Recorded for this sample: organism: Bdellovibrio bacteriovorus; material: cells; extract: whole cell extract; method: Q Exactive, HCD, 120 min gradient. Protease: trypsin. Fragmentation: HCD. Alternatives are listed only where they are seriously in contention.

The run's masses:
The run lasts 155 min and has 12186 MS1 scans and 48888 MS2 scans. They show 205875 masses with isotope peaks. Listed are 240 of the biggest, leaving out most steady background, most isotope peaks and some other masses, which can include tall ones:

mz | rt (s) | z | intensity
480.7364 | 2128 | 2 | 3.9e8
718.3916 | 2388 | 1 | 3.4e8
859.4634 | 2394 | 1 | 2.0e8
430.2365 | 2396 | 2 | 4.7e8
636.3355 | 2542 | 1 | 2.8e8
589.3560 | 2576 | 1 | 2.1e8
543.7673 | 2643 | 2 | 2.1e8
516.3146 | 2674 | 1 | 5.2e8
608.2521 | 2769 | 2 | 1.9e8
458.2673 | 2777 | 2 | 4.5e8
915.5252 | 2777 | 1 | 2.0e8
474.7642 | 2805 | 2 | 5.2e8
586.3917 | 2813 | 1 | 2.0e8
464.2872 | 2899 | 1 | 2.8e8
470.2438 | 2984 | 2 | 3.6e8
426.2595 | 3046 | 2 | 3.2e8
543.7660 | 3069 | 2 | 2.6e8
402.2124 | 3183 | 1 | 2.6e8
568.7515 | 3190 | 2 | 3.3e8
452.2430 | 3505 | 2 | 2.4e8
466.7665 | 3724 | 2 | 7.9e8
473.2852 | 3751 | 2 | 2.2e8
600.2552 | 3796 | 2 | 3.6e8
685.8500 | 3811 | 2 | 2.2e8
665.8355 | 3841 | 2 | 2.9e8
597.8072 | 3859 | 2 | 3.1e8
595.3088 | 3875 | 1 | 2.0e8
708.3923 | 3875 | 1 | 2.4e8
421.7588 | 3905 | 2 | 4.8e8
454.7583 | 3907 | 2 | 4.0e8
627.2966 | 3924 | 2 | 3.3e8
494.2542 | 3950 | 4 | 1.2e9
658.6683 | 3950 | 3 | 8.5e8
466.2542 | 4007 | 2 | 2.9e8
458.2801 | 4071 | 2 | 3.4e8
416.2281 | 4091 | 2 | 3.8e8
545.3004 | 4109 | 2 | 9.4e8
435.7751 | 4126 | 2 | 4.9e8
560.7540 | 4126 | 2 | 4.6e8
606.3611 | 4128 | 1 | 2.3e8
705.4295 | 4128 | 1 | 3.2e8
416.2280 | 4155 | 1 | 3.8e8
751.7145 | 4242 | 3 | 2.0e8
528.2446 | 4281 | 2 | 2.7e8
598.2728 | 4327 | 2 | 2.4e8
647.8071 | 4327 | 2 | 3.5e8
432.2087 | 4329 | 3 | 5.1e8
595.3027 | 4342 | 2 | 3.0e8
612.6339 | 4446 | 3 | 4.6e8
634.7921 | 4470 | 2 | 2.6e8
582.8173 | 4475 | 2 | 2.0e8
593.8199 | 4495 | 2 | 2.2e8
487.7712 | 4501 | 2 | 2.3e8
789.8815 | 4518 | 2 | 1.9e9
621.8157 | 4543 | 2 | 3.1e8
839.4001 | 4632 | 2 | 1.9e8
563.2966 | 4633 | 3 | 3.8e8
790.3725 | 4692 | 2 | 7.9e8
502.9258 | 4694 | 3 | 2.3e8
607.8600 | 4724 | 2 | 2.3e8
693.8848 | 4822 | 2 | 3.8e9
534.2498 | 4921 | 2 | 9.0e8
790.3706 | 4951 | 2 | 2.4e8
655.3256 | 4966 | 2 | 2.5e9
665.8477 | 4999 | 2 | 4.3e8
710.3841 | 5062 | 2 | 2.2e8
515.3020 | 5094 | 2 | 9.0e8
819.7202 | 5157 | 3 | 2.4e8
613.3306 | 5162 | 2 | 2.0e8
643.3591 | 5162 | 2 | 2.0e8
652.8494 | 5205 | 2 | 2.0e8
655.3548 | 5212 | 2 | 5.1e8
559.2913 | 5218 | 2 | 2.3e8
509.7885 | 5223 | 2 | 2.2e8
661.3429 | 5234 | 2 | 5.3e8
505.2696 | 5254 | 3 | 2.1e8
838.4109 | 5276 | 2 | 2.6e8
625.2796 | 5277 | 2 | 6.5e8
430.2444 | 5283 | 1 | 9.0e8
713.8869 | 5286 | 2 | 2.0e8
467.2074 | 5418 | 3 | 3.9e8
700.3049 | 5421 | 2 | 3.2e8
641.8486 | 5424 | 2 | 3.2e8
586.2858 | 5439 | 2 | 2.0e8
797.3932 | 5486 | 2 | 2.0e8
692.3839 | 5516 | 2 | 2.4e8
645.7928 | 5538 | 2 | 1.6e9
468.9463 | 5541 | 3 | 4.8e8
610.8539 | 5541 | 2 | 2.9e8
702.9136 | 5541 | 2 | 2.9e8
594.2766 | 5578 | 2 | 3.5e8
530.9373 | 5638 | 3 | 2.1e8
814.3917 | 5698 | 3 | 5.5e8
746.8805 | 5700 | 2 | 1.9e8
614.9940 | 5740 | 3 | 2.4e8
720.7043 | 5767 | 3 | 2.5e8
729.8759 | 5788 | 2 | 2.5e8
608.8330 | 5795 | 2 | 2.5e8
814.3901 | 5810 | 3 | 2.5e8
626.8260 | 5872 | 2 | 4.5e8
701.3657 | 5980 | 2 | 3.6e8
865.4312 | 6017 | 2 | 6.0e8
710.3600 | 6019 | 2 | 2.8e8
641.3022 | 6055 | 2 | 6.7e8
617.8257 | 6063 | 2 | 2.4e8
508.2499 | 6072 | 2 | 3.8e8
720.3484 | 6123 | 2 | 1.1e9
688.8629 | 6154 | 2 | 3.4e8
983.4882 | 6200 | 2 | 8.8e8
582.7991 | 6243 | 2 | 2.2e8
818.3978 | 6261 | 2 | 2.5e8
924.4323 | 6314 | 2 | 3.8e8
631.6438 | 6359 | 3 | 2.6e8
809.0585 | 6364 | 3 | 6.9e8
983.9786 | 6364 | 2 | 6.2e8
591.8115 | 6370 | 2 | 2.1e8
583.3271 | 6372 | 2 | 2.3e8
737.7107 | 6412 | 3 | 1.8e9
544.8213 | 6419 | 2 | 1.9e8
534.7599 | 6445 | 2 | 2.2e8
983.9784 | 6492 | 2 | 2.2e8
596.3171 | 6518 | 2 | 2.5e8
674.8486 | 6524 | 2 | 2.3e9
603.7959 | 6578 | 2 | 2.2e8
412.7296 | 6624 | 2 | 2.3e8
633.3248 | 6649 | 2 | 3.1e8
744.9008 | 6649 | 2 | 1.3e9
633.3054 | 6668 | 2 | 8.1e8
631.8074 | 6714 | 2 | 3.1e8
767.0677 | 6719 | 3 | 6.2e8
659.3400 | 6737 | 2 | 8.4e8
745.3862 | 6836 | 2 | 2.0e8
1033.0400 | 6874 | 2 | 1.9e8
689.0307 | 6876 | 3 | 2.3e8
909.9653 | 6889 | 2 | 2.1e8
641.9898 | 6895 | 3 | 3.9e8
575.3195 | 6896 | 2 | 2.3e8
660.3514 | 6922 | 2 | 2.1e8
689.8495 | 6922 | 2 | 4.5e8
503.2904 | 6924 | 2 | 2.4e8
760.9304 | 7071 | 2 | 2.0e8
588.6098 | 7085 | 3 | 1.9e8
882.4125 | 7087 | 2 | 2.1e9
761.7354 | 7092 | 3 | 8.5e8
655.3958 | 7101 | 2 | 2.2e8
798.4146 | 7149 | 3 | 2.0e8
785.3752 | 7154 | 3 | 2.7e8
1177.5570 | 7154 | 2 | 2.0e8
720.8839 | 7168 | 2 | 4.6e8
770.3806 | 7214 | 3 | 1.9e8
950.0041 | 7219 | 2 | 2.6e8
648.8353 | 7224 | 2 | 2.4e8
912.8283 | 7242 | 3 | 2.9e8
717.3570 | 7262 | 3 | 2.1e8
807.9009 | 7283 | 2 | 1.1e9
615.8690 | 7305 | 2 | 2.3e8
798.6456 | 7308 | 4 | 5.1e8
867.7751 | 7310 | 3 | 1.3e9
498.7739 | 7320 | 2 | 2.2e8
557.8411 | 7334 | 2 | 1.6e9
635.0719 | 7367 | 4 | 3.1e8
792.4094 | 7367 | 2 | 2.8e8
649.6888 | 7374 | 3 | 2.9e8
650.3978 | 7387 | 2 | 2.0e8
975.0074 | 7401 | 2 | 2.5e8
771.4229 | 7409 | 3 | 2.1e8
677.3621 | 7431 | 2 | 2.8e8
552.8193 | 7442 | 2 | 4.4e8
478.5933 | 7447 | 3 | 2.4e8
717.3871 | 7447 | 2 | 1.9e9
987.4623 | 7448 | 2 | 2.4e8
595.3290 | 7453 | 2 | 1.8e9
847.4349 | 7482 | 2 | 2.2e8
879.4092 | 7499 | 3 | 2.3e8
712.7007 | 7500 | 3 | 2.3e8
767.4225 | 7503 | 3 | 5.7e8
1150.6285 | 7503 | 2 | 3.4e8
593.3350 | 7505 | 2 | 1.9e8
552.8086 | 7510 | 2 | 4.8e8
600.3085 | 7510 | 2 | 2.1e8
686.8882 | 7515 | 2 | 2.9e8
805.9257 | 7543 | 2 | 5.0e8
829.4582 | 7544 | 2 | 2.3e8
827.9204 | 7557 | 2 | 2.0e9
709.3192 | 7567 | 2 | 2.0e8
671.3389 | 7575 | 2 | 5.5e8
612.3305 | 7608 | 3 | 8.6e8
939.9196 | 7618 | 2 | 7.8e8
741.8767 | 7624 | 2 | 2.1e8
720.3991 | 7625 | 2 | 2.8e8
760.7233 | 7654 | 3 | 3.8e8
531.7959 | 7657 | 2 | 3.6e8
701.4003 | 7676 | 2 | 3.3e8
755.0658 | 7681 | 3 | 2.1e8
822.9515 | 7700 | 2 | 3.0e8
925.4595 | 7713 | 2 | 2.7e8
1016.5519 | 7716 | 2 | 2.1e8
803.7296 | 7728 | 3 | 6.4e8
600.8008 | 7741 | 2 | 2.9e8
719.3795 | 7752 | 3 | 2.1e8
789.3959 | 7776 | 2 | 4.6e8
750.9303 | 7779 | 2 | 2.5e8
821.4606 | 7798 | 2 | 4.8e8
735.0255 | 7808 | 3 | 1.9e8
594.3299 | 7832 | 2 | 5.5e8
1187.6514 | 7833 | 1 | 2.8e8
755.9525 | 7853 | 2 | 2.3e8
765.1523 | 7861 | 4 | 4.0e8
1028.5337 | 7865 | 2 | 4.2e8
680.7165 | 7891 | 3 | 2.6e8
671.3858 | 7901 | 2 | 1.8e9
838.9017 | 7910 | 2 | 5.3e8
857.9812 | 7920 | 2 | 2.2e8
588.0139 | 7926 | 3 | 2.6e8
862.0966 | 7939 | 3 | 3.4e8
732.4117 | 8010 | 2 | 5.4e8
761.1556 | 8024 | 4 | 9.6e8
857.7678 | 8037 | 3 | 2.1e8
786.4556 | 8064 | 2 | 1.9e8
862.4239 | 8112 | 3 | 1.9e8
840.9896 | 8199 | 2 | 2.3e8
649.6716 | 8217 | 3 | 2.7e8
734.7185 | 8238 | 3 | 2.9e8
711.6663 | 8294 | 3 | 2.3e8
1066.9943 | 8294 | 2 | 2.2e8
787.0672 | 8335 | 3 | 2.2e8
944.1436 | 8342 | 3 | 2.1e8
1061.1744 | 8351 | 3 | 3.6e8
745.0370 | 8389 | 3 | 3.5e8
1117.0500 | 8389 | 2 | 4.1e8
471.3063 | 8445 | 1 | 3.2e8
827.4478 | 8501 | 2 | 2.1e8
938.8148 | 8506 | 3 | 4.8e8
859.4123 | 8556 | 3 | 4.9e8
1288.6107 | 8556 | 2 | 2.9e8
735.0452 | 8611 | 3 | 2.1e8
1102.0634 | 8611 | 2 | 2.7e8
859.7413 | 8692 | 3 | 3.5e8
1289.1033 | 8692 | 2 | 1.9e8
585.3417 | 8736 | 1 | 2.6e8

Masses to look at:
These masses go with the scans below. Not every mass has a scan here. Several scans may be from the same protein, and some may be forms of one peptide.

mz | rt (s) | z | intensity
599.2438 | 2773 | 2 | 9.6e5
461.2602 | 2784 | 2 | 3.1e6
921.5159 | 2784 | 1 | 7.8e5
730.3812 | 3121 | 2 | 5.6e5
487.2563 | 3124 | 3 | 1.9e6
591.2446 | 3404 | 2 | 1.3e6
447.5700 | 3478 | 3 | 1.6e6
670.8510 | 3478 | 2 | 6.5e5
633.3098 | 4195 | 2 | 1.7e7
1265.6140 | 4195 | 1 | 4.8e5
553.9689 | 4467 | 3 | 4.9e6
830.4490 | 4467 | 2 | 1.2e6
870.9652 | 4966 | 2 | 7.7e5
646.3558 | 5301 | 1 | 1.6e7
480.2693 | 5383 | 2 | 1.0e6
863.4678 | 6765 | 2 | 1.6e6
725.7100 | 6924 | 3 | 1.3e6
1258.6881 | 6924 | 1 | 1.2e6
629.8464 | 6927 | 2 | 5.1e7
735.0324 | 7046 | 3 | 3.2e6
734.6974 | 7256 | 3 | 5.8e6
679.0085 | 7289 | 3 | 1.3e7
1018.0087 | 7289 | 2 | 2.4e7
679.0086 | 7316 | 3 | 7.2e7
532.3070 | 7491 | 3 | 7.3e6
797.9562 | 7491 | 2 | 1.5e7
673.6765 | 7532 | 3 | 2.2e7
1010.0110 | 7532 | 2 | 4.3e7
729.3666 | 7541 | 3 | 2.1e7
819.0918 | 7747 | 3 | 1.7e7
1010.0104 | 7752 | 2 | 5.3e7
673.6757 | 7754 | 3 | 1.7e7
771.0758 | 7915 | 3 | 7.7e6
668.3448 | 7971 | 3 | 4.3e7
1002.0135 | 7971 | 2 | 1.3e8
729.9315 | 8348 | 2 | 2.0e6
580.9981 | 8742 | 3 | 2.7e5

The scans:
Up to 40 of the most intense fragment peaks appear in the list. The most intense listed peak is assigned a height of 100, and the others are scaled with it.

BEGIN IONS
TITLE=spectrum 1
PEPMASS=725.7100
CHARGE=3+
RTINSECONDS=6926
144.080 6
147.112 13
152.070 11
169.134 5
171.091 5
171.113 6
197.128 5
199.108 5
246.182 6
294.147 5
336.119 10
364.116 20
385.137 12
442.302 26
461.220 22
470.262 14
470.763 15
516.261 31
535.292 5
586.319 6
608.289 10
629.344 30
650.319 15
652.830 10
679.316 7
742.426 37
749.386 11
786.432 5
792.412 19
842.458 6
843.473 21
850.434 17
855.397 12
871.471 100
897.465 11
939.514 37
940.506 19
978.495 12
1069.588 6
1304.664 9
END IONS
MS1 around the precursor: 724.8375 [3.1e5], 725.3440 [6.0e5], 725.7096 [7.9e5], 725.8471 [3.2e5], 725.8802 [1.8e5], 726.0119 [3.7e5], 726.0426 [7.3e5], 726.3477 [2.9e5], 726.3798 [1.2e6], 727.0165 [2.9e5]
Ion assignments:
147.112,y1
294.147,y2
535.292,y4
650.319,y5
749.386,y6
850.434,y7
978.495,y8
1304.664,y11
652.830,y11²⁺
516.261,b4
629.344,b5
742.426,b6
871.471,b7
586.319,y5-CH4SO
786.432,y7-CH4SO
171.113,int PT-CO
199.108,int PT
Putative peptide: RMLDILEPTQQTVDQLM(ox)K
Probability: 0.99
From: Small ribosomal subunit protein uS10 (rpsJ, Q6MJ14)
Looks chimeric with: LFQNGVIAFPC(cam)GK, 2+, precursor 725.88. Ions: y4 461.220, y5 608.289, y7 792.412, b8 843.473

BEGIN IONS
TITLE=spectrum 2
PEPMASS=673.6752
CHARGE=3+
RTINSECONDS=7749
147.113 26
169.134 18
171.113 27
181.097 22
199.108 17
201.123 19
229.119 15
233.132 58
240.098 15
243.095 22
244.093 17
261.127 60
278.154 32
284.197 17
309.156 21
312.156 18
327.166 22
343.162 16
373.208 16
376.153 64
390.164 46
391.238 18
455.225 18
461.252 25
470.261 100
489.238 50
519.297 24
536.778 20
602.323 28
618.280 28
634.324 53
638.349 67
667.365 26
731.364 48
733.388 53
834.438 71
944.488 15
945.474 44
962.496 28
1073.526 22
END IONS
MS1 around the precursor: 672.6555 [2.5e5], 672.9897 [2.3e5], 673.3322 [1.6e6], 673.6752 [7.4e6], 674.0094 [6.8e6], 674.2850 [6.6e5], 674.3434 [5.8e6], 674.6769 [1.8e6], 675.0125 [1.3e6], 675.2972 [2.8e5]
Ion assignments:
147.113,y1
278.154,y2
391.238,y3
519.297,y4
634.324,y5
733.388,y6
834.438,y7
962.496,y8
261.127,b2
376.153,b3
489.238,b4
602.323,b5
731.364,b6
944.488,y8-H2O
945.474,y8-NH3
1073.526,y9-NH3
536.778,y9-H2O²⁺
312.156,b3-CH4SO
667.365,b6-CH4SO
233.132,a2
171.113,int PT-CO
181.097,int PT-H2O
199.108,int PT
201.123,int TV
229.119,int LD
244.093,int DQ
309.156,int PTQ-H2O
327.166,int PTQ
343.162,int VDQ
455.225,int PTQQ
Putative peptide: M(ox)LDILEPTQQTVDQLMK
Probability: 0.99
From: Small ribosomal subunit protein uS10 (rpsJ, Q6MJ14)

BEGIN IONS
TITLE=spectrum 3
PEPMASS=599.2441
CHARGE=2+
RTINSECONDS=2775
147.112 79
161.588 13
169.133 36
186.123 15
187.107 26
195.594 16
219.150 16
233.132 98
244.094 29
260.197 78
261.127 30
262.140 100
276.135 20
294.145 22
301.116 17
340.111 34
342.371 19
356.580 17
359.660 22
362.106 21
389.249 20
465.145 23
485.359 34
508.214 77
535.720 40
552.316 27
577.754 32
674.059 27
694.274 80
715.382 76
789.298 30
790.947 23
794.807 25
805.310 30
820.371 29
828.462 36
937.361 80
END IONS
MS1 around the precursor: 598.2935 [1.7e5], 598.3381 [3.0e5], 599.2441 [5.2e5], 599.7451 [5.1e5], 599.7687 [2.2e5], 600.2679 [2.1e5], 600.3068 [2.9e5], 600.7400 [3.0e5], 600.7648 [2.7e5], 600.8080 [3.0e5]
Ion assignments:
147.112,y1
262.140,y2
508.214,y4
694.274,y6
937.361,y8
261.127,b2
805.310,y7-NH3
233.132,a2
244.094,int DQ
301.116,int DQG
Putative peptide: M(ox)LDQGEMDDK
Probability: 0.98
From: Inorganic pyrophosphatase (ppa, A0A1Z3NBQ6)

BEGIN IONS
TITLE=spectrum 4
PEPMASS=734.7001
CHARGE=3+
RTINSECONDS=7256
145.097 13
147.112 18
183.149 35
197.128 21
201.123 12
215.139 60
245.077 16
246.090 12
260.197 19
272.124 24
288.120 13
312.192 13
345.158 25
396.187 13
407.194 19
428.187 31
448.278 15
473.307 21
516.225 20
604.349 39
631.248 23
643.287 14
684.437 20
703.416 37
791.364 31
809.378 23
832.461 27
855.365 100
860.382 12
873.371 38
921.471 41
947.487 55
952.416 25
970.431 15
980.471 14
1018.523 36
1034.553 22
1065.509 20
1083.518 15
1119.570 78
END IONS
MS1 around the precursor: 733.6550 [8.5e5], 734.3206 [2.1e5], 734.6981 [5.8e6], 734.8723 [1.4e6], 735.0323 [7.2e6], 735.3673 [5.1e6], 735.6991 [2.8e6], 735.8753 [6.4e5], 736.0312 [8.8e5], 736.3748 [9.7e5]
Ion assignments:
147.112,y1
260.197,y2
473.307,y4
604.349,y5
703.416,y6
832.461,y7
947.487,y8
1018.523,y9
1119.570,y10
980.471,y17²⁺
873.371,b7
970.431,b8
1083.518,b9
643.287,b5-H2O
809.378,b7-CH4SO
855.365,b7-H2O
428.187,b7-H2O²⁺
952.416,b8-H2O
1065.509,b9-H2O
791.364,b14-NH3²⁺
215.139,a2
245.077,int DE
246.090,int MN
288.120,int TAD
312.192,int PIT
345.158,int VMN
516.225,int DM(ox)RP
Putative peptide: EIDM(ox)RPDPITADEVMNVIK
Probability: 0.99
From: Glutamyl-tRNA amidotransferase (Bd0240, Q6MR59)

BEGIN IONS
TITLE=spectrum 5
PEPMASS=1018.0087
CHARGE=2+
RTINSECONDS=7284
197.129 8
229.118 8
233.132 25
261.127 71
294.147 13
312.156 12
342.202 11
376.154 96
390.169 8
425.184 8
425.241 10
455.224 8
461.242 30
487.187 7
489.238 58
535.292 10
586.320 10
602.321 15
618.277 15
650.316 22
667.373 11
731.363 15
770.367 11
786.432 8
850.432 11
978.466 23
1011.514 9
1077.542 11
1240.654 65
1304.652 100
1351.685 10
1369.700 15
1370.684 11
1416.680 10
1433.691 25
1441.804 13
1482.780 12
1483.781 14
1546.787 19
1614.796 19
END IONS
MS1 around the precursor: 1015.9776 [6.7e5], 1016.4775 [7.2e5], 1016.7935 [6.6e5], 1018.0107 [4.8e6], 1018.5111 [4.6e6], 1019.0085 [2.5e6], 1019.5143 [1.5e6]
Relative to scan 2, the neutral mass is about 16.00 Da heavier. The peaks in common include scan 2's b2, b3, b4, b5 and b6. Moved by the same mass: scan 2's y2 to 294.147, y4 to 535.292, y5 to 650.316, y7 to 850.432.
Ion assignments:
294.147,y2
535.292,y4
650.316,y5
850.432,y7
1304.652,y11
1433.691,y12
1546.787,y13
261.127,b2
376.154,b3
489.238,b4
602.321,b5
731.363,b6
586.320,y5-CH4SO
786.432,y7-CH4SO
1240.654,y11-CH4SO
1369.700,y12-CH4SO
1482.780,y13-CH4SO
197.129,b2-CH4SO
312.156,b3-CH4SO
425.241,b4-CH4SO
233.132,a2
461.242,a4
229.118,int LD
342.202,int LDI
455.224,int PTQQ
1483.781,y13-CH4SO M+1
Putative peptide: M(ox)LDILEPTQQTVDQLM(ox)K
Probability: 0.99
From: Small ribosomal subunit protein uS10 (rpsJ, Q6MJ14)

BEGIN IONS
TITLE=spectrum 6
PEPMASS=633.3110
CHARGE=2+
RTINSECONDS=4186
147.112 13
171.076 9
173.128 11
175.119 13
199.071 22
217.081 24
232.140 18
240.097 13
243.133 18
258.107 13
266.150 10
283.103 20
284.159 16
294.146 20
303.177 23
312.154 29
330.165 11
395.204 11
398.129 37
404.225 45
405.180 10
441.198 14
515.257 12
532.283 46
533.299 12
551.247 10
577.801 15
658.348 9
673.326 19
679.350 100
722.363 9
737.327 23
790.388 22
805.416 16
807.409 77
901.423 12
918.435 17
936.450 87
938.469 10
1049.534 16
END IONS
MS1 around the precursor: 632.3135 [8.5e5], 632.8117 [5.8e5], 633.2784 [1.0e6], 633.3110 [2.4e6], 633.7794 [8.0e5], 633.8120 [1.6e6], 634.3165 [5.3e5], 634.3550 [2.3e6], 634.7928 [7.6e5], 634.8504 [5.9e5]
Ion assignments:
175.119,y1
232.140,y2
303.177,y3
404.225,y4
532.283,y5
679.350,y6
807.409,y7
936.450,y8
1049.534,y9
217.081,b2
330.165,b3
515.257,y5-NH3
790.388,y7-NH3
395.204,y7-H2O²⁺
918.435,y8-H2O
199.071,b2-H2O
312.154,b3-H2O
441.198,b4-H2O
240.097,int EQ-H2O
243.133,int IE
258.107,int EQ
Putative peptide: ESIEQFQTAGR
Probability: 0.99
From: Glutamyl-tRNA amidotransferase (Bd0240, Q6MR59)

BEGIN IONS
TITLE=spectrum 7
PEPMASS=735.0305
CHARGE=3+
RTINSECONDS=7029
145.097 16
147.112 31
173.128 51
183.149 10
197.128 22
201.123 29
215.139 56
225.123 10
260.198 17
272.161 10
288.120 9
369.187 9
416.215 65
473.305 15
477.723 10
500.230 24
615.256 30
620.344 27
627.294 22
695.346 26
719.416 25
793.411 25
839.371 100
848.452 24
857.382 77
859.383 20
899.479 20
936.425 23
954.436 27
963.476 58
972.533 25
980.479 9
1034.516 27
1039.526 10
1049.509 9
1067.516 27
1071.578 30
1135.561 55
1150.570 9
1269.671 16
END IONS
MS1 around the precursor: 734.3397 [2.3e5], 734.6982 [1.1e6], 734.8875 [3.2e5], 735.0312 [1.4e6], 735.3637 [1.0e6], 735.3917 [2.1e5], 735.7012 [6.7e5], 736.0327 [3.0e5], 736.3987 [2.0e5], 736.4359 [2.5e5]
Ion assignments:
147.112,y1
260.198,y2
473.305,y4
620.344,y5
719.416,y6
848.452,y7
963.476,y8
1034.516,y9
1135.561,y10
980.479,y17²⁺
857.382,b7
954.436,b8
477.723,b8²⁺
1067.516,b9
416.215,y7-NH3²⁺
899.479,y8-CH4SO
225.123,b2-H2O
627.294,b5-H2O
839.371,b7-H2O
936.425,b8-H2O
1049.509,b9-H2O
1150.570,b10-H2O
215.139,a2
1039.526,a9
288.120,int TAD
369.187,int RPD
500.230,int DMRP
Putative peptide: EIDMRPDPITADEVM(ox)NVIK picked at isotope +1
Probability: 0.99
From: Glutamyl-tRNA amidotransferase (Bd0240, Q6MR59)

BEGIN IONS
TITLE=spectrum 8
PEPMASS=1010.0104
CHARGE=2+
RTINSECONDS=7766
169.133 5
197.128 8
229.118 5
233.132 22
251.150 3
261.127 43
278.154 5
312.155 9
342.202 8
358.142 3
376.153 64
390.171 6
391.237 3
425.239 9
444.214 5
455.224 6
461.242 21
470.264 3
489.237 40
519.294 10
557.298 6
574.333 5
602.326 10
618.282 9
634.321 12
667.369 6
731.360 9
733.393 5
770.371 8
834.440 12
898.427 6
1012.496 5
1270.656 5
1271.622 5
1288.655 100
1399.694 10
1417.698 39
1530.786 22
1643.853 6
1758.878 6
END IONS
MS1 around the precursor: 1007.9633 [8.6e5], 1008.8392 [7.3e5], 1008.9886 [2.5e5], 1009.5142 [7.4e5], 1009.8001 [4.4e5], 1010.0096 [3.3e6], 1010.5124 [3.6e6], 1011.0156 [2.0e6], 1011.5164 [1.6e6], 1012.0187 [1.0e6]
Same neutral mass as scan 2, at another charge and at about the same time. Recurring here: that scan's b5, b6, y2, y3, y4, y5, y6 and y7.
Ion assignments:
278.154,y2
391.237,y3
519.294,y4
634.321,y5
733.393,y6
834.440,y7
1288.655,y11
1417.698,y12
1530.786,y13
1643.853,y14
1758.878,y15
261.127,b2
376.153,b3
489.237,b4
602.326,b5
731.360,b6
1270.656,y11-H2O
1271.622,y11-NH3
1399.694,y12-H2O
197.128,b2-CH4SO
312.155,b3-CH4SO
358.142,b3-H2O
425.239,b4-CH4SO
667.369,b6-CH4SO
233.132,a2
461.242,a4
229.118,int LD
342.202,int LDI
455.224,int PTQQ
Putative peptide: M(ox)LDILEPTQQTVDQLMK
Probability: 0.99
From: Small ribosomal subunit protein uS10 (rpsJ, Q6MJ14)

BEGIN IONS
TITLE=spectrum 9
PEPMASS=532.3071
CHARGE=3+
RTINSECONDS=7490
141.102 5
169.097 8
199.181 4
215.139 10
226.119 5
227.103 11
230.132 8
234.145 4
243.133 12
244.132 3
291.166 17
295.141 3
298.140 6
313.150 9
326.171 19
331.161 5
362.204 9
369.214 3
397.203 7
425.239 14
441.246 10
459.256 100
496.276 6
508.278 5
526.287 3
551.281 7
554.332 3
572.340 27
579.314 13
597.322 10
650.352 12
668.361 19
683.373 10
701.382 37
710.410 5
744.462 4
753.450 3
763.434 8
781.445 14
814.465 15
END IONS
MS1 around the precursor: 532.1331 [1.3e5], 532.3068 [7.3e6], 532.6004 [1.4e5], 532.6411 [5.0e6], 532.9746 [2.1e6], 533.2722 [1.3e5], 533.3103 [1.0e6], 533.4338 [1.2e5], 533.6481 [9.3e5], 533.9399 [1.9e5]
Ion assignments:
234.145,y2
291.166,y3
362.204,y4
459.256,y5
230.132,y5²⁺
572.340,y6
701.382,y7
814.465,y8
169.097,b2
298.140,b3
496.276,b5
597.322,b6
668.361,b7
781.445,b8
441.246,y5-H2O
554.332,y6-H2O
683.373,y7-H2O
579.314,b6-H2O
650.352,b7-H2O
763.434,b8-H2O
141.102,a2
753.450,a8
215.139,int IE-CO
226.119,int PAG
227.103,int PE
243.133,int IE
313.150,int PAGS
326.171,int PEV
425.239,int PEVV
526.287,int PEVVT
Putative peptide: APEVVTALIEIPAGSK
Probability: 0.99
From: Inorganic pyrophosphatase (ppa, A0A1Z3NBQ6)

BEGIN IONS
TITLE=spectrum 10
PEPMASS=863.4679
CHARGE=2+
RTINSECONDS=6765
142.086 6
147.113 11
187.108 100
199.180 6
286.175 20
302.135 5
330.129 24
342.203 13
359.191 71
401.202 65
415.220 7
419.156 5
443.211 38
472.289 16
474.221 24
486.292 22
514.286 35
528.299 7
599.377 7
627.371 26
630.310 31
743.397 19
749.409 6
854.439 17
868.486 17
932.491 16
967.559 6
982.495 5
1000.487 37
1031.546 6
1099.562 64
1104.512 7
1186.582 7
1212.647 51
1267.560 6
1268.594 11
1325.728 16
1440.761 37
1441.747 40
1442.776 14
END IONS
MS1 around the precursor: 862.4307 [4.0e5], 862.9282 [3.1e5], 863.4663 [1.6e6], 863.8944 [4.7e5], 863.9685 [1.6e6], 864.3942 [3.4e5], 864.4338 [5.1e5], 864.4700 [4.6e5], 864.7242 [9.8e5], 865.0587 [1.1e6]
Ion assignments: none
Putative peptide: no reliable match

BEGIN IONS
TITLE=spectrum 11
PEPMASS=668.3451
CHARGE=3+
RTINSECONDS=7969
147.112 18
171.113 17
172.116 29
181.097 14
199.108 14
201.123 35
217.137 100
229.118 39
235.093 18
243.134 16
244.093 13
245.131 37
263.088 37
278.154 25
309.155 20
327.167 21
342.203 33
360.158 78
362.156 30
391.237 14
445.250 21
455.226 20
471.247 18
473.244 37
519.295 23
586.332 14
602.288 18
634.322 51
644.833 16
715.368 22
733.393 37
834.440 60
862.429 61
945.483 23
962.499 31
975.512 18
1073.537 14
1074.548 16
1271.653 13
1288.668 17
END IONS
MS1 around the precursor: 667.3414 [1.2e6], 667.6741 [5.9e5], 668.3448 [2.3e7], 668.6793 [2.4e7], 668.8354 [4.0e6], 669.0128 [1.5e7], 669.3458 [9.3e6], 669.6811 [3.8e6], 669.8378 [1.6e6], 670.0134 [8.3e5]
Relative to scan 2, this peptide measures about 15.99 Da lighter. The peaks in common include that scan's y1, y2, y3, y4, y5, y6, y7 and y8. Moved by the same mass: that scan's b2 to 245.131, b3 to 360.158, b4 to 473.244, b5 to 586.332, b6 to 715.368.
Ion assignments:
147.112,y1
278.154,y2
391.237,y3
519.295,y4
634.322,y5
733.393,y6
834.440,y7
962.499,y8
1288.668,y11
644.833,y11²⁺
245.131,b2
360.158,b3
473.244,b4
586.332,b5
715.368,b6
309.155,y5-NH3²⁺
945.483,y8-NH3
1073.537,y9-NH3
455.226,b4-H2O
217.137,a2
445.250,a4
171.113,int PT-CO
181.097,int PT-H2O
199.108,int PT
201.123,int TV
229.118,int LD
243.134,int LE
244.093,int DQ
327.167,int PTQ
342.203,int LDI
471.247,int DILE
1074.548,y9-NH3 M+1
Putative peptide: MLDILEPTQQTVDQLMK
Probability: 0.99
From: Small ribosomal subunit protein uS10 (rpsJ, Q6MJ14)

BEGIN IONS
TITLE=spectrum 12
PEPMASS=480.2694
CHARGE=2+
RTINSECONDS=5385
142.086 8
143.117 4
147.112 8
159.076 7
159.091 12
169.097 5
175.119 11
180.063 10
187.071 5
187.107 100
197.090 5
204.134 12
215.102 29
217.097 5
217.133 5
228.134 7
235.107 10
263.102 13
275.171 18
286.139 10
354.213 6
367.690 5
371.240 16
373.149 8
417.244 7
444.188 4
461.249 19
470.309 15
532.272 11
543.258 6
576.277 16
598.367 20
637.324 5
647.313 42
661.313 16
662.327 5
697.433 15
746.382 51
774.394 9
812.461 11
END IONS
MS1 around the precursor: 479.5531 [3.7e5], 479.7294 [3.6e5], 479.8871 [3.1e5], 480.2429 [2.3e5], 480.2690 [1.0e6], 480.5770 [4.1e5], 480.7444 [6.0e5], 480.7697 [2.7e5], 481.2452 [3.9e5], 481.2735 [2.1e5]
Ion assignments:
175.119,y1
371.240,y3
470.309,y4
598.367,y5
697.433,y6
812.461,y7
263.102,b2
354.213,y3-NH3
235.107,a2
Putative peptide: FDVQVPVR
Probability: 0.99
From: histidine kinase (Bd0584, Q6MQ95)
Looks chimeric with: DVVADWAGK, 2+, precursor 480.74. Ions: y1 147.112, y2 204.134, b2 215.102, y3 275.171, y4 461.249, y5 576.277, y6 647.313, y7 746.382

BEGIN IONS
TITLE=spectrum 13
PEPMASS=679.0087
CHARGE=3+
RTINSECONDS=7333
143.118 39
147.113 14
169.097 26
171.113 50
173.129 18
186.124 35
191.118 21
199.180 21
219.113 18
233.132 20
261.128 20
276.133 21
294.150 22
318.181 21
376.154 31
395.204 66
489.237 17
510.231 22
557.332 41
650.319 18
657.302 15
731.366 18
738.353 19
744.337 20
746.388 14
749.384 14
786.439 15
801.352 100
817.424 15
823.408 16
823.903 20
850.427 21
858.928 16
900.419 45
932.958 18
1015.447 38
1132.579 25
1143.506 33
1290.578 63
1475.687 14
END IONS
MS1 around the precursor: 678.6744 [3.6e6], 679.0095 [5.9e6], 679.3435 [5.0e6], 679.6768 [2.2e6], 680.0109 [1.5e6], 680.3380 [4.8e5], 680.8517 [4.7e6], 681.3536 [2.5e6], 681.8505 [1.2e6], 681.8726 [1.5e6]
Same neutral mass as scan 5, at another charge. Shared peaks include scan 5's b2, b3, b4, b6, y2, y5 and y7.
Ion assignments:
147.113,y1
294.150,y2
650.319,y5
749.384,y6
850.427,y7
261.128,b2
376.154,b3
489.237,b4
731.366,b6
786.439,y7-CH4SO
233.132,a2
Putative peptide: M(ox)LDILEPTQQTVDQLM(ox)K
Probability: 0.99
From: Small ribosomal subunit protein uS10 (rpsJ, Q6MJ14)

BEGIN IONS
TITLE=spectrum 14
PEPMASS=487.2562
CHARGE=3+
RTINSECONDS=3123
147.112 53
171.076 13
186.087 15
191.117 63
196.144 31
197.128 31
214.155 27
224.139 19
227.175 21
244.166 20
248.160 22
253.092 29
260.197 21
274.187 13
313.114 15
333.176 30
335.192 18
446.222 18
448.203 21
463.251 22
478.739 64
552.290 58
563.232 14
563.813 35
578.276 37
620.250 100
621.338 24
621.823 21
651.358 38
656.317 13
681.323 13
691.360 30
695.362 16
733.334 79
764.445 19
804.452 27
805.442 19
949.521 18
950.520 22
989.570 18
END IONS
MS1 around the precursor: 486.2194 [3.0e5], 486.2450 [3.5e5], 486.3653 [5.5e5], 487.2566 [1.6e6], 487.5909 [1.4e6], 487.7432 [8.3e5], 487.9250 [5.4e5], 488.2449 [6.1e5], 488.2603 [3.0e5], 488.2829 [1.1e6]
Ion assignments:
147.112,y1
248.160,y2
335.192,y3
463.251,y4
578.276,y5
691.360,y6
804.452,y7
989.570,y8
563.813,y9²⁺
621.338,y10²⁺
656.317,b5
446.222,y4-NH3
191.117,a2
Putative peptide: AFDHK(cam)LLDQSTK
Probability: 0.85
From: Small ribosomal subunit protein uS10 (rpsJ, Q6MJ14)

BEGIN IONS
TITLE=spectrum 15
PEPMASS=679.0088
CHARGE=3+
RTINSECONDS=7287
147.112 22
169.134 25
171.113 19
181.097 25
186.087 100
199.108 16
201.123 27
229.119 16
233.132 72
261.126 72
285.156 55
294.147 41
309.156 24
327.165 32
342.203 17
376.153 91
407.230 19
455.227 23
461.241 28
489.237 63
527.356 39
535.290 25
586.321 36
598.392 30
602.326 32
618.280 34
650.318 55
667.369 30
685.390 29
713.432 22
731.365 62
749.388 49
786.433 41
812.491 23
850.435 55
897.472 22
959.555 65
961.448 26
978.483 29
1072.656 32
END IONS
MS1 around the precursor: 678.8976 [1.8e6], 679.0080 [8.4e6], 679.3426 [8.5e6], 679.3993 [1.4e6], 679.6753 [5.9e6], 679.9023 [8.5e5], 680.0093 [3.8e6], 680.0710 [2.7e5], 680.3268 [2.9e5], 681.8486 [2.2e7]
Same precursor as scan 13. Shared peaks include that scan's b3, b4, b6, y1, y2, y5, y6 and y7.
Ion assignments:
147.112,y1
294.147,y2
407.230,y3
535.290,y4
650.318,y5
749.388,y6
850.435,y7
978.483,y8
261.126,b2
376.153,b3
489.237,b4
602.326,b5
731.365,b6
586.321,y5-CH4SO
685.390,y6-CH4SO
786.433,y7-CH4SO
667.369,b6-CH4SO
233.132,a2
461.241,a4
171.113,int PT-CO
181.097,int PT-H2O
199.108,int PT
201.123,int TV
229.119,int LD
309.156,int PTQ-H2O
327.165,int PTQ
342.203,int LDI
455.227,int PTQQ
Putative peptide: M(ox)LDILEPTQQTVDQLM(ox)K
Probability: 0.99
From: Small ribosomal subunit protein uS10 (rpsJ, Q6MJ14)

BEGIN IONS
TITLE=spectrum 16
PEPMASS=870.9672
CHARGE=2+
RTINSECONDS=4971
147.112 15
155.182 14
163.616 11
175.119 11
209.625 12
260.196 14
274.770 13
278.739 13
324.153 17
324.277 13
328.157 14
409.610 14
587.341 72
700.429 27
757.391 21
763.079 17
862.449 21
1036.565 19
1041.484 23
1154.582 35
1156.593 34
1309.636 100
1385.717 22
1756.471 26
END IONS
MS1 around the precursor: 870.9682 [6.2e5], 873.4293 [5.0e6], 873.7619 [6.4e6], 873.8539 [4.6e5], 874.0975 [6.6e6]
Ion assignments:
147.112,y1
260.196,y2
587.341,y5
700.429,y6
1156.593,y10
757.391,y13²⁺
1041.484,b9
1154.582,b10
862.449,p-NH3²⁺
Putative peptide: KVEVEGFHDLPETLK
Probability: 0.90
From: Inorganic pyrophosphatase (ppa, A0A1Z3NBQ6)

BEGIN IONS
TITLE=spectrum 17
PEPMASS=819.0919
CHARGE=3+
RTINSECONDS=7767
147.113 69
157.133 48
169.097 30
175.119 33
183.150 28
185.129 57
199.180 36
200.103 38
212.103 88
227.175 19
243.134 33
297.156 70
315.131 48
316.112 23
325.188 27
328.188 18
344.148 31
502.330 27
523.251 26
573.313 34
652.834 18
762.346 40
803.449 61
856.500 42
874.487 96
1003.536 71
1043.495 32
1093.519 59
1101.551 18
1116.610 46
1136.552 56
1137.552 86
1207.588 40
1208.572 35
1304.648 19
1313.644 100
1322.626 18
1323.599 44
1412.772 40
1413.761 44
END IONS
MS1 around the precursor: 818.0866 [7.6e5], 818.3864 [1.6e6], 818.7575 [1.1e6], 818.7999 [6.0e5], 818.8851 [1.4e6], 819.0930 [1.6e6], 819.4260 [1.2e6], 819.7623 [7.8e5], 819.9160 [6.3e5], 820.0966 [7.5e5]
Ion assignments:
147.113,y1
502.330,y4
803.449,y7
874.487,y8
1003.536,y9
1116.610,y10
1412.772,y13
200.103,b2
315.131,b3
1043.495,b11
1322.626,b14-NH3
297.156,int PAQ
328.188,int VDL
Putative peptide: AQDVGLTGAETPAQLEASVDLLEK
Probability: 0.90
From: PrpF family protein (Bd2841, Q6MJD8)

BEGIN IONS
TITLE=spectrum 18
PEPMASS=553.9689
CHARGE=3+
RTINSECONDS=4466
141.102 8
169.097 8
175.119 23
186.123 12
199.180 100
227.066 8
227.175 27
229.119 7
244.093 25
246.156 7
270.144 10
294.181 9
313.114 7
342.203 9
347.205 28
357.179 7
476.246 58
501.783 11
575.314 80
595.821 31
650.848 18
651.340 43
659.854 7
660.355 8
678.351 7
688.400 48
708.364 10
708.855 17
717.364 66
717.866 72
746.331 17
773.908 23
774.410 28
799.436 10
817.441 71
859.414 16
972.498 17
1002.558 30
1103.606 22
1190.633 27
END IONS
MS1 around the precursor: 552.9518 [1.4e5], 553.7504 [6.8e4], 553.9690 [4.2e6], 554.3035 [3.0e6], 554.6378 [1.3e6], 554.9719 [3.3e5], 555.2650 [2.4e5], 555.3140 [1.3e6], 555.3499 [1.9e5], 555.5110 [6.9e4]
Ion assignments:
175.119,y1
246.156,y2
347.205,y3
476.246,y4
575.314,y5
688.400,y6
817.441,y7
1002.558,y8
501.783,y8²⁺
1103.606,y9
1190.633,y10
595.821,y10²⁺
659.854,y11²⁺
717.364,y12²⁺
773.908,y13²⁺
227.175,b2
342.203,b3
972.498,b8
799.436,y7-H2O
650.848,y11-H2O²⁺
651.340,y11-NH3²⁺
708.364,y12-H2O²⁺
708.855,y12-NH3²⁺
199.180,a2
229.119,int LD
244.093,int DQ
357.179,int LDQ
660.355,y11²⁺ M+1
717.866,y12²⁺ M+1
774.410,y13²⁺ M+1
Putative peptide: LLDQSTK(cam)EIVETAR
Probability: 0.90
From: Small ribosomal subunit protein uS10 (rpsJ, Q6MJ14)

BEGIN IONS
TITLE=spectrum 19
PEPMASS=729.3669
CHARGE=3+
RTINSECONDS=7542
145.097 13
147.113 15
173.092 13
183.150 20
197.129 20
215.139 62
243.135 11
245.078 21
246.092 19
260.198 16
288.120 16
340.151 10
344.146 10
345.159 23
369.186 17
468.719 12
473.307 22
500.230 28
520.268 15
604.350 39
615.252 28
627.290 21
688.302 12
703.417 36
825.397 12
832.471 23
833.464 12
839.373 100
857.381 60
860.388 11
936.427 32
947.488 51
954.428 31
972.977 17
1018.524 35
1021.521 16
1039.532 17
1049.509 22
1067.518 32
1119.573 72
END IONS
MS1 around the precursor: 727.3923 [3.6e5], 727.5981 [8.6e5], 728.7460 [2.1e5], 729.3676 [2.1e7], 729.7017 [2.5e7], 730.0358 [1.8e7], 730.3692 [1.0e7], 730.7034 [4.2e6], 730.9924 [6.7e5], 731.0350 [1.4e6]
Compared with scan 4, this peptide measures about 16.00 Da lighter. The peaks in common include that scan's y1, y2, y4, y5, y6, y8, y9 and y10. Shifted by that mass: that scan's b7 to 857.381, b8 to 954.428, b9 to 1067.518.
Ion assignments:
147.113,y1
260.198,y2
473.307,y4
604.350,y5
703.417,y6
947.488,y8
1018.524,y9
1119.573,y10
243.135,b2
857.381,b7
954.428,b8
1067.518,b9
340.151,b3-H2O
627.290,b5-H2O
839.373,b7-H2O
936.427,b8-H2O
468.719,b8-H2O²⁺
1049.509,b9-H2O
215.139,a2
145.097,int TA-CO
173.092,int TA
245.078,int DE
246.092,int MN
288.120,int TAD
344.146,int DEV
345.159,int VMN
369.186,int RPD
500.230,int DMRP
Putative peptide: EIDMRPDPITADEVMNVIK
Probability: 0.99
From: Glutamyl-tRNA amidotransferase (Bd0240, Q6MR59)

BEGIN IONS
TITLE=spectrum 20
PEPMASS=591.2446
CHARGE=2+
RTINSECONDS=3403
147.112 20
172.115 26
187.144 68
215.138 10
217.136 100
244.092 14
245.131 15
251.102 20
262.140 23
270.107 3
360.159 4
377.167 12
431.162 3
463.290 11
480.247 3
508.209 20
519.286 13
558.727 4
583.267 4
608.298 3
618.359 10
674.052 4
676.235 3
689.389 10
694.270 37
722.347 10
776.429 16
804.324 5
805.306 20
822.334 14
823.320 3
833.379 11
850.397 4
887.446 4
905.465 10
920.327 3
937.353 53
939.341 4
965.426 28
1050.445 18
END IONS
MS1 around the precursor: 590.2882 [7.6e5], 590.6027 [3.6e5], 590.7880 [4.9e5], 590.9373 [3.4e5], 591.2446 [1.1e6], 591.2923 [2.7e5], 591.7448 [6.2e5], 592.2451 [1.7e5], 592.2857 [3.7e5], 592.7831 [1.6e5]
Relative to scan 3, the neutral mass is about 16.00 Da lighter. Recurring here: scan 3's y1, y2, y4, y6 and y8. Shifted by that mass: that scan's b2 to 245.131.
Ion assignments:
147.112,y1
262.140,y2
377.167,y3
508.209,y4
694.270,y6
822.334,y7
937.353,y8
1050.445,y9
245.131,b2
360.159,b3
804.324,y7-H2O
920.327,y8-NH3
217.136,a2
244.092,int DQ
Putative peptide: MLDQGEMDDK
Probability: 0.99
From: Inorganic pyrophosphatase (ppa, A0A1Z3NBQ6)

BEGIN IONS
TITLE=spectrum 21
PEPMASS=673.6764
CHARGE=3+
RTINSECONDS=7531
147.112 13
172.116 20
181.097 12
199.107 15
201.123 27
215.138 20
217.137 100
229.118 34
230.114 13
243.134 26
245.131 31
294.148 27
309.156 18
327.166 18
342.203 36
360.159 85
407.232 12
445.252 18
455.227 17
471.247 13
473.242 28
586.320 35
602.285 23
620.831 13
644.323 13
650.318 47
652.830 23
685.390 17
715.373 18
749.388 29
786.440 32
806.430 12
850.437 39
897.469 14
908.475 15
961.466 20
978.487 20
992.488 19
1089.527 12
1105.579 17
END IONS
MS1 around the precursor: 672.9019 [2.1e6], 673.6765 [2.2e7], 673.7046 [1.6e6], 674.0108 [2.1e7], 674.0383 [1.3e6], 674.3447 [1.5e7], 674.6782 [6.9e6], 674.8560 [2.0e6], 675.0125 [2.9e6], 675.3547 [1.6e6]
Compared with scan 5, the neutral mass is about 16.00 Da lighter. Recurring here: scan 5's y2, y5 and y7. Shifted by that mass: that scan's b2 to 245.131, b3 to 360.159, b4 to 473.242, b5 to 586.320, b6 to 715.373.
Ion assignments:
147.112,y1
294.148,y2
407.232,y3
650.318,y5
749.388,y6
850.437,y7
978.487,y8
652.830,y11²⁺
245.131,b2
360.159,b3
473.242,b4
586.320,b5
715.373,b6
685.390,y6-CH4SO
786.440,y7-CH4SO
961.466,y8-NH3
1089.527,y9-NH3
620.831,y11-CH4SO²⁺
644.323,y11-NH3²⁺
455.227,b4-H2O
217.137,a2
181.097,int PT-H2O
199.107,int PT
201.123,int TV
215.138,int LE-CO
229.118,int LD
230.114,int TQ
243.134,int LE
309.156,int PTQ-H2O
327.166,int PTQ
342.203,int LDI
471.247,int DILE
Putative peptide: MLDILEPTQQTVDQLM(ox)K
Probability: 0.99
From: Small ribosomal subunit protein uS10 (rpsJ, Q6MJ14)

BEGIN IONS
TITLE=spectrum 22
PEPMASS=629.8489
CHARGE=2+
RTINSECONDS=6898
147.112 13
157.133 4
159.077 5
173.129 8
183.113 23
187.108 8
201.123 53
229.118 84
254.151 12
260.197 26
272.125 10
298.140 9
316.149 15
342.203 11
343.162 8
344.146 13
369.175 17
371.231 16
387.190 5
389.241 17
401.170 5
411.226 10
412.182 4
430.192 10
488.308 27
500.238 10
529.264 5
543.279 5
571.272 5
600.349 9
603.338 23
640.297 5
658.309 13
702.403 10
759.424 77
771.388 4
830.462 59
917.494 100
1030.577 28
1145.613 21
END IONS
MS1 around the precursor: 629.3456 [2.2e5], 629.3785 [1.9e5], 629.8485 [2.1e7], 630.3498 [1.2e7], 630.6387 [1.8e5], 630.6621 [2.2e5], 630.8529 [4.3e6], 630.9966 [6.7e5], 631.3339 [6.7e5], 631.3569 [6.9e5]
Ion assignments:
147.112,y1
260.197,y2
389.241,y3
488.308,y4
603.338,y5
702.403,y6
759.424,y7
830.462,y8
917.494,y9
1030.577,y10
1145.613,y11
229.118,b2
342.203,b3
771.388,b8
371.231,y3-H2O
411.226,b4-H2O
201.123,a2
159.077,int SA
272.125,int GVD
298.140,int DLS-H2O
316.149,int DLS
343.162,int AGVD
344.146,int DVE
387.190,int DLSA
Putative peptide: LDLSAGVDVEIK
Probability: 0.99
From: Small ribosomal subunit protein uS10 (rpsJ, Q6MJ14)

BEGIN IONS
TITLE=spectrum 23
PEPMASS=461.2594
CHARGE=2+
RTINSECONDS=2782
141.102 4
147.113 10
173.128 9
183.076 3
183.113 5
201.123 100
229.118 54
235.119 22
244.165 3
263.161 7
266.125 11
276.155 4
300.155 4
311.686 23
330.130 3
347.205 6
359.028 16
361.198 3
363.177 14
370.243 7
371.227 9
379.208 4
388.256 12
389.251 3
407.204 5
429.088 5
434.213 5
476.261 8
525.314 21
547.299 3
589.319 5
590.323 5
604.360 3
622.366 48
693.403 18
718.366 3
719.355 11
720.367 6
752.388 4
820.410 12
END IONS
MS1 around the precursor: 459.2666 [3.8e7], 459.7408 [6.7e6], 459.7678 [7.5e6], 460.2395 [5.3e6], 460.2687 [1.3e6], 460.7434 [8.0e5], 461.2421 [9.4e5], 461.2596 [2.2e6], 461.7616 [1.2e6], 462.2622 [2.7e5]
Ion assignments:
147.113,y1
388.256,y3
525.314,y4
263.161,y4²⁺
622.366,y5
311.686,y5²⁺
693.403,y6
347.205,y6²⁺
229.118,b2
300.155,b3
370.243,y3-H2O
371.227,y3-NH3
201.123,a2
235.119,int PH
266.125,int HQ
363.177,int PHQ
379.208,int HQL
434.213,int APHQ
476.261,int PHQL
Putative peptide: DLAPHQLK
Probability: 0.99
From: Inorganic pyrophosphatase (ppa, A0A1Z3NBQ6)

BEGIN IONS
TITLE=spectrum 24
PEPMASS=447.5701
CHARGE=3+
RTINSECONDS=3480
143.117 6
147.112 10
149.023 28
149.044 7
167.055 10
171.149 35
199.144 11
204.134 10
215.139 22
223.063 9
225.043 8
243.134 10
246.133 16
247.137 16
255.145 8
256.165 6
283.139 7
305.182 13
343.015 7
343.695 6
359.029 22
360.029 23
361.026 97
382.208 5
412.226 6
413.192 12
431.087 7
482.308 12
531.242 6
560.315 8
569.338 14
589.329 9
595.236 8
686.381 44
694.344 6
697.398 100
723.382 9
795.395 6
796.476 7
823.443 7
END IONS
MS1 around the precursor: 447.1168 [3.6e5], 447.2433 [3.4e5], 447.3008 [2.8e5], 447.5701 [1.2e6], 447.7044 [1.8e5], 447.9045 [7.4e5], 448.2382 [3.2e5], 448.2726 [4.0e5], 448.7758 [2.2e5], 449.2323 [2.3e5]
Ion assignments:
147.112,y1
204.134,y2
305.182,y3
589.329,y7
686.381,y8
343.695,y8²⁺
823.443,y9
412.226,y9²⁺
243.134,b2
215.139,a2
283.139,int PGGA
382.208,int PGGAV
413.192,int FQH
Putative peptide: LEFQHPGGAVTGK
Probability: 0.99
From: PrpF family protein (Bd2841, Q6MJD8)

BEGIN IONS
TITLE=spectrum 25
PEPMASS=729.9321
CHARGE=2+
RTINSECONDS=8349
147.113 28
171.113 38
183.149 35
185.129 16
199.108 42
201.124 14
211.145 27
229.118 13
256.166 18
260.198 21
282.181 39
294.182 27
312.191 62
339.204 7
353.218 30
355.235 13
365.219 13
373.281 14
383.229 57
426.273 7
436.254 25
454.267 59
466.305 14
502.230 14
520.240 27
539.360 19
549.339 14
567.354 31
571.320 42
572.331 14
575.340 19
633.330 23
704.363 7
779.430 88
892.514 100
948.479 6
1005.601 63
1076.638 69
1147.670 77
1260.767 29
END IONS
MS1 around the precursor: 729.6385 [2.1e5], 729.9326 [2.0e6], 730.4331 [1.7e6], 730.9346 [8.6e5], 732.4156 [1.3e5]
Ion assignments:
147.113,y1
260.198,y2
373.281,y3
575.340,y5
779.430,y7
892.514,y8
1005.601,y9
1076.638,y10
1147.670,y11
1260.767,y12
199.108,b2
312.191,b3
383.229,b4
454.267,b5
567.354,b6
294.182,b3-H2O
365.219,b4-H2O
436.254,b5-H2O
549.339,b6-H2O
171.113,a2
355.235,a4
426.273,a5
183.149,int PL-CO
185.129,int LA
201.124,int DL-CO
211.145,int PL
229.118,int DL
256.166,int LAA
282.181,int PLA
353.218,int PLAA
466.305,int PLAAI
Putative peptide: TPLAAIIGFSDLLK
Probability: 0.99
From: histidine kinase (Bd0584, Q6MQ95)

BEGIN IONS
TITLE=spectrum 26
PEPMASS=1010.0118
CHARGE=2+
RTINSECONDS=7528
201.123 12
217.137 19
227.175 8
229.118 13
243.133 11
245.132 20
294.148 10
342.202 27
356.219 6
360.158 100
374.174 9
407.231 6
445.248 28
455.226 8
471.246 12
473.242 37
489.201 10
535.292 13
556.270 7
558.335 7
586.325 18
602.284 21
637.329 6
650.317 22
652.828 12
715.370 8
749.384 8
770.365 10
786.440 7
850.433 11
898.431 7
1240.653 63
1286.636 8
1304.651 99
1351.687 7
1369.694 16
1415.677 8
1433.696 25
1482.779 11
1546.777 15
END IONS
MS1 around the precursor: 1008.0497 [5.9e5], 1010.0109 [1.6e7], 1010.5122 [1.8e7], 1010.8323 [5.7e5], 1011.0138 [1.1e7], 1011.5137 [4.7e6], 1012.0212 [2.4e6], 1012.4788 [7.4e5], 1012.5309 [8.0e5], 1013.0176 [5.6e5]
Same neutral mass as scan 21, at another charge and at about the same time. Shared peaks include that scan's b5, b6, y2, y3, y5, y6, y7 and y11²⁺.
Ion assignments:
294.148,y2
407.231,y3
535.292,y4
650.317,y5
749.384,y6
850.433,y7
1304.651,y11
652.828,y11²⁺
1433.696,y12
1546.777,y13
245.132,b2
360.158,b3
473.242,b4
586.325,b5
715.370,b6
1369.694,b12
786.440,y7-CH4SO
1240.653,y11-CH4SO
1286.636,y11-H2O
1415.677,y12-H2O
1482.779,y13-CH4SO
1351.687,b12-H2O
217.137,a2
445.248,a4
558.335,a5
201.123,int TV
227.175,int IL
229.118,int LD
243.133,int LE
342.202,int LDI
356.219,int ILE
455.226,int PTQQ
471.246,int DILE
556.270,int PTQQT
Putative peptide: MLDILEPTQQTVDQLM(ox)K
Probability: 0.99
From: Small ribosomal subunit protein uS10 (rpsJ, Q6MJ14)

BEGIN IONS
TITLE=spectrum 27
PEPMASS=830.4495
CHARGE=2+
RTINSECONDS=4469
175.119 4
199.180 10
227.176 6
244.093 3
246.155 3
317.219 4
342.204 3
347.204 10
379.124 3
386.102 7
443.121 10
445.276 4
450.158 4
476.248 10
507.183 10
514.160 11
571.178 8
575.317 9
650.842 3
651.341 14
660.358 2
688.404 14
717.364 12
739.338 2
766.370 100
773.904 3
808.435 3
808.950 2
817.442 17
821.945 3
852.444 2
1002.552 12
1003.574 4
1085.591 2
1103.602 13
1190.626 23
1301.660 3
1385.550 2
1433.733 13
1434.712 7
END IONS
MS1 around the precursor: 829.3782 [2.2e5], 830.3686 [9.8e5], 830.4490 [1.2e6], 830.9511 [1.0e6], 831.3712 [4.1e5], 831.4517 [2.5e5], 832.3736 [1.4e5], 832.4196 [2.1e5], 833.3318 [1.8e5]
The same neutral mass as scan 18, in a different charge state and at about the same time. Recurring here: scan 18's y5, y6, y7, y8, y9, y10, y12²⁺ and y13²⁺.
Ion assignments:
175.119,y1
246.155,y2
347.204,y3
476.248,y4
575.317,y5
688.404,y6
817.442,y7
1002.552,y8
1103.602,y9
1190.626,y10
1433.733,y12
717.364,y12²⁺
773.904,y13²⁺
227.176,b2
342.204,b3
1085.591,b9
1301.660,y11-NH3
650.842,y11-H2O²⁺
651.341,y11-NH3²⁺
199.180,a2
821.945,p-NH3²⁺
244.093,int DQ
Putative peptide: LLDQSTK(cam)EIVETAR
Probability: 0.90
From: Small ribosomal subunit protein uS10 (rpsJ, Q6MJ14)

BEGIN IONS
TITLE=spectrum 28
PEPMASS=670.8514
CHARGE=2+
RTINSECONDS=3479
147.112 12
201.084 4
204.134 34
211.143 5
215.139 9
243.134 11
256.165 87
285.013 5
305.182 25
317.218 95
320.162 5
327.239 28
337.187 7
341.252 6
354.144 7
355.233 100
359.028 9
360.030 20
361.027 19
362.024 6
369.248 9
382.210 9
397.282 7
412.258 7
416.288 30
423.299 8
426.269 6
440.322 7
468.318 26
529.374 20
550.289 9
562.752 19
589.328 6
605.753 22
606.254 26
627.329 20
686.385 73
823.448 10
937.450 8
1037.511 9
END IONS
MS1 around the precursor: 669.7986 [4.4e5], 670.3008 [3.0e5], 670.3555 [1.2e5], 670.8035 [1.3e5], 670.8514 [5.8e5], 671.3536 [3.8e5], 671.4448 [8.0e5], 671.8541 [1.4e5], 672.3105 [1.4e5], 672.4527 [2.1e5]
The same neutral mass as scan 24, in a different charge state and at about the same time. Recurring here: scan 24's b2, y1, y2, y3, y7, y8 and y9.
Ion assignments:
147.112,y1
204.134,y2
305.182,y3
589.328,y7
686.385,y8
823.448,y9
243.134,b2
937.450,b9
215.139,a2
382.210,int PGGAV
Putative peptide: LEFQHPGGAVTGK
Probability: 0.99
From: PrpF family protein (Bd2841, Q6MJD8)

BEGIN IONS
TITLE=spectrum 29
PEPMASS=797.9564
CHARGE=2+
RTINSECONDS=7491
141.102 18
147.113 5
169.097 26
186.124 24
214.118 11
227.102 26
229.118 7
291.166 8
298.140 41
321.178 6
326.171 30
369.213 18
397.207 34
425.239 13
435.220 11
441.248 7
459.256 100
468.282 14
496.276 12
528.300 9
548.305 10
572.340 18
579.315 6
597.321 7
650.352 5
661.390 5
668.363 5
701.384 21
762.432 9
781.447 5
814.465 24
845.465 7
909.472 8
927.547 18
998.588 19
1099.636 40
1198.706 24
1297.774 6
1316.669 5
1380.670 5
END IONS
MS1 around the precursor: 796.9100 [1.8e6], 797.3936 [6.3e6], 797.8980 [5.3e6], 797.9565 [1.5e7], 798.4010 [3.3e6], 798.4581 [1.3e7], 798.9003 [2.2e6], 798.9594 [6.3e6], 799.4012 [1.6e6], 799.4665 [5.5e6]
Same neutral mass as scan 9, in a different charge state and at about the same time. Shared peaks include scan 9's b6, b7, b8, y3, y5, y6, y7 and y8.
Ion assignments:
147.113,y1
291.166,y3
459.256,y5
572.340,y6
701.384,y7
814.465,y8
927.547,y9
998.588,y10
1099.636,y11
1198.706,y12
1297.774,y13
762.432,y15²⁺
169.097,b2
298.140,b3
397.207,b4
496.276,b5
597.321,b6
668.363,b7
781.447,b8
441.248,y5-H2O
579.315,b6-H2O
650.352,b7-H2O
141.102,a2
369.213,a4
468.282,a5
227.102,int PE
229.118,int EV
326.171,int PEV
425.239,int PEVV
Putative peptide: APEVVTALIEIPAGSK
Probability: 0.99
From: Inorganic pyrophosphatase (ppa, A0A1Z3NBQ6)

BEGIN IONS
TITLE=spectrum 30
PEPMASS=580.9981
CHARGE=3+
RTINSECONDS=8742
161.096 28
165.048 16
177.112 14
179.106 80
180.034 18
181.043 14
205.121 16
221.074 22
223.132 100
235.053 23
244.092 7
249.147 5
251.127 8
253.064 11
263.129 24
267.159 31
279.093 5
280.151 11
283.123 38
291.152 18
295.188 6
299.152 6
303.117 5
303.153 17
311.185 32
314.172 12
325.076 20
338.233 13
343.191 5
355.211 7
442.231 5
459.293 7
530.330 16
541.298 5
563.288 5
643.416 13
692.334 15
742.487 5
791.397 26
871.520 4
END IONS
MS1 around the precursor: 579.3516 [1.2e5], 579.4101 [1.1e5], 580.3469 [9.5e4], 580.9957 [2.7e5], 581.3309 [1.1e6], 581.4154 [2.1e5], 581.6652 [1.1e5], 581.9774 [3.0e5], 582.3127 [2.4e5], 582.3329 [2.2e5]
Ion assignments:
459.293,y5
530.330,y6
643.416,y7
742.487,y8
871.520,y9
244.092,b2
Putative peptide: DQIEALVTEVIAALGAK
Probability: 0.90
From: Glutamyl-tRNA amidotransferase (Bd0240, Q6MR59)

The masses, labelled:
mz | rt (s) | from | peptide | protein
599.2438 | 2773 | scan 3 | M(ox)LDQGEMDDK | ppa
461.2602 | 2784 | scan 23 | DLAPHQLK | ppa
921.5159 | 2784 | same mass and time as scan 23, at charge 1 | DLAPHQLK | ppa
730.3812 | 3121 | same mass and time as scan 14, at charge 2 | AFDHK(cam)LLDQSTK | rpsJ
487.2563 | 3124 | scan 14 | AFDHK(cam)LLDQSTK | rpsJ
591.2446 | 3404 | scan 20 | MLDQGEMDDK | ppa
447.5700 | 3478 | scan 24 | LEFQHPGGAVTGK | PrpF family protein (Q6MJD8)
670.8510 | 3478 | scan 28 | LEFQHPGGAVTGK | PrpF family protein (Q6MJD8)
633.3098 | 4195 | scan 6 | ESIEQFQTAGR | Glutamyl-tRNA amidotransferase (Q6MR59)
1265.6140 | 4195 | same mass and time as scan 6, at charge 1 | ESIEQFQTAGR | Glutamyl-tRNA amidotransferase (Q6MR59)
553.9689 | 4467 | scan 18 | LLDQSTK(cam)EIVETAR | rpsJ
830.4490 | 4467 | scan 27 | LLDQSTK(cam)EIVETAR | rpsJ
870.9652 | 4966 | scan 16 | KVEVEGFHDLPETLK | ppa
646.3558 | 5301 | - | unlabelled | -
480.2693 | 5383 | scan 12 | FDVQVPVR | histidine kinase (Q6MQ95)
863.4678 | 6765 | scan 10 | unlabelled | -
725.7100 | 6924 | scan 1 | RMLDILEPTQQTVDQLM(ox)K | rpsJ
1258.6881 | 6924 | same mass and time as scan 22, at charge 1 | LDLSAGVDVEIK | rpsJ
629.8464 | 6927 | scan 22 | LDLSAGVDVEIK | rpsJ
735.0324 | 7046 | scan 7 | EIDMRPDPITADEVM(ox)NVIK picked at isotope +1 | Glutamyl-tRNA amidotransferase (Q6MR59)
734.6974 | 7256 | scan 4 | EIDM(ox)RPDPITADEVMNVIK | Glutamyl-tRNA amidotransferase (Q6MR59)
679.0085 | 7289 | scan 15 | M(ox)LDILEPTQQTVDQLM(ox)K | rpsJ
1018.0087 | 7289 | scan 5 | M(ox)LDILEPTQQTVDQLM(ox)K | rpsJ
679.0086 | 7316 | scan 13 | M(ox)LDILEPTQQTVDQLM(ox)K | rpsJ
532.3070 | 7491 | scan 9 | APEVVTALIEIPAGSK | ppa
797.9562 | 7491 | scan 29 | APEVVTALIEIPAGSK | ppa
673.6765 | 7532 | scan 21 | MLDILEPTQQTVDQLM(ox)K | rpsJ
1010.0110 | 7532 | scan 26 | MLDILEPTQQTVDQLM(ox)K | rpsJ
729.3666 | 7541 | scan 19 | EIDMRPDPITADEVMNVIK | Glutamyl-tRNA amidotransferase (Q6MR59)
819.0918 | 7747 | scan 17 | AQDVGLTGAETPAQLEASVDLLEK | PrpF family protein (Q6MJD8)
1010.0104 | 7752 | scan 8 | M(ox)LDILEPTQQTVDQLMK | rpsJ
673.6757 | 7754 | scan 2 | M(ox)LDILEPTQQTVDQLMK | rpsJ
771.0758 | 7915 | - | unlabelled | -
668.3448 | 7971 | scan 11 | MLDILEPTQQTVDQLMK | rpsJ
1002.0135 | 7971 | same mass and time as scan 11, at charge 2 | MLDILEPTQQTVDQLMK | rpsJ
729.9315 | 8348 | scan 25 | TPLAAIIGFSDLLK | histidine kinase (Q6MQ95)
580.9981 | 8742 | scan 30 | DQIEALVTEVIAALGAK | Glutamyl-tRNA amidotransferase (Q6MR59)

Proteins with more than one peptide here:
- Scans 1, 2, 5, 8, 11, 13, 14, 15, 18, 21, 22, 26 and 27: 5 peptides of Small ribosomal subunit protein uS10 (rpsJ, Q6MJ14). These scans cover residues 12-30 and 72-101 of its 105 residues.
- Scans 3, 9, 16, 20, 23 and 29: 4 peptides of Inorganic pyrophosphatase (ppa, A0A1Z3NBQ6). These scans cover residues 13-28, 96-105, 124-131 and 147-161 of its 186 residues.
- Scans 4, 6, 7, 19 and 30: 3 peptides of Glutamyl-tRNA amidotransferase (Bd0240, Q6MR59). These scans cover residues 37-55, 63-73 and 98-114 of its 148 residues.
- Scans 12 and 25: 2 peptides of histidine kinase (Bd0584, Q6MQ95). These scans cover residues 255-262 and 311-324 of its 666 residues.
- Scans 17, 24 and 28: 2 peptides of PrpF family protein (Bd2841, Q6MJD8). These scans cover residues 165-177 and 212-235 of its 365 residues.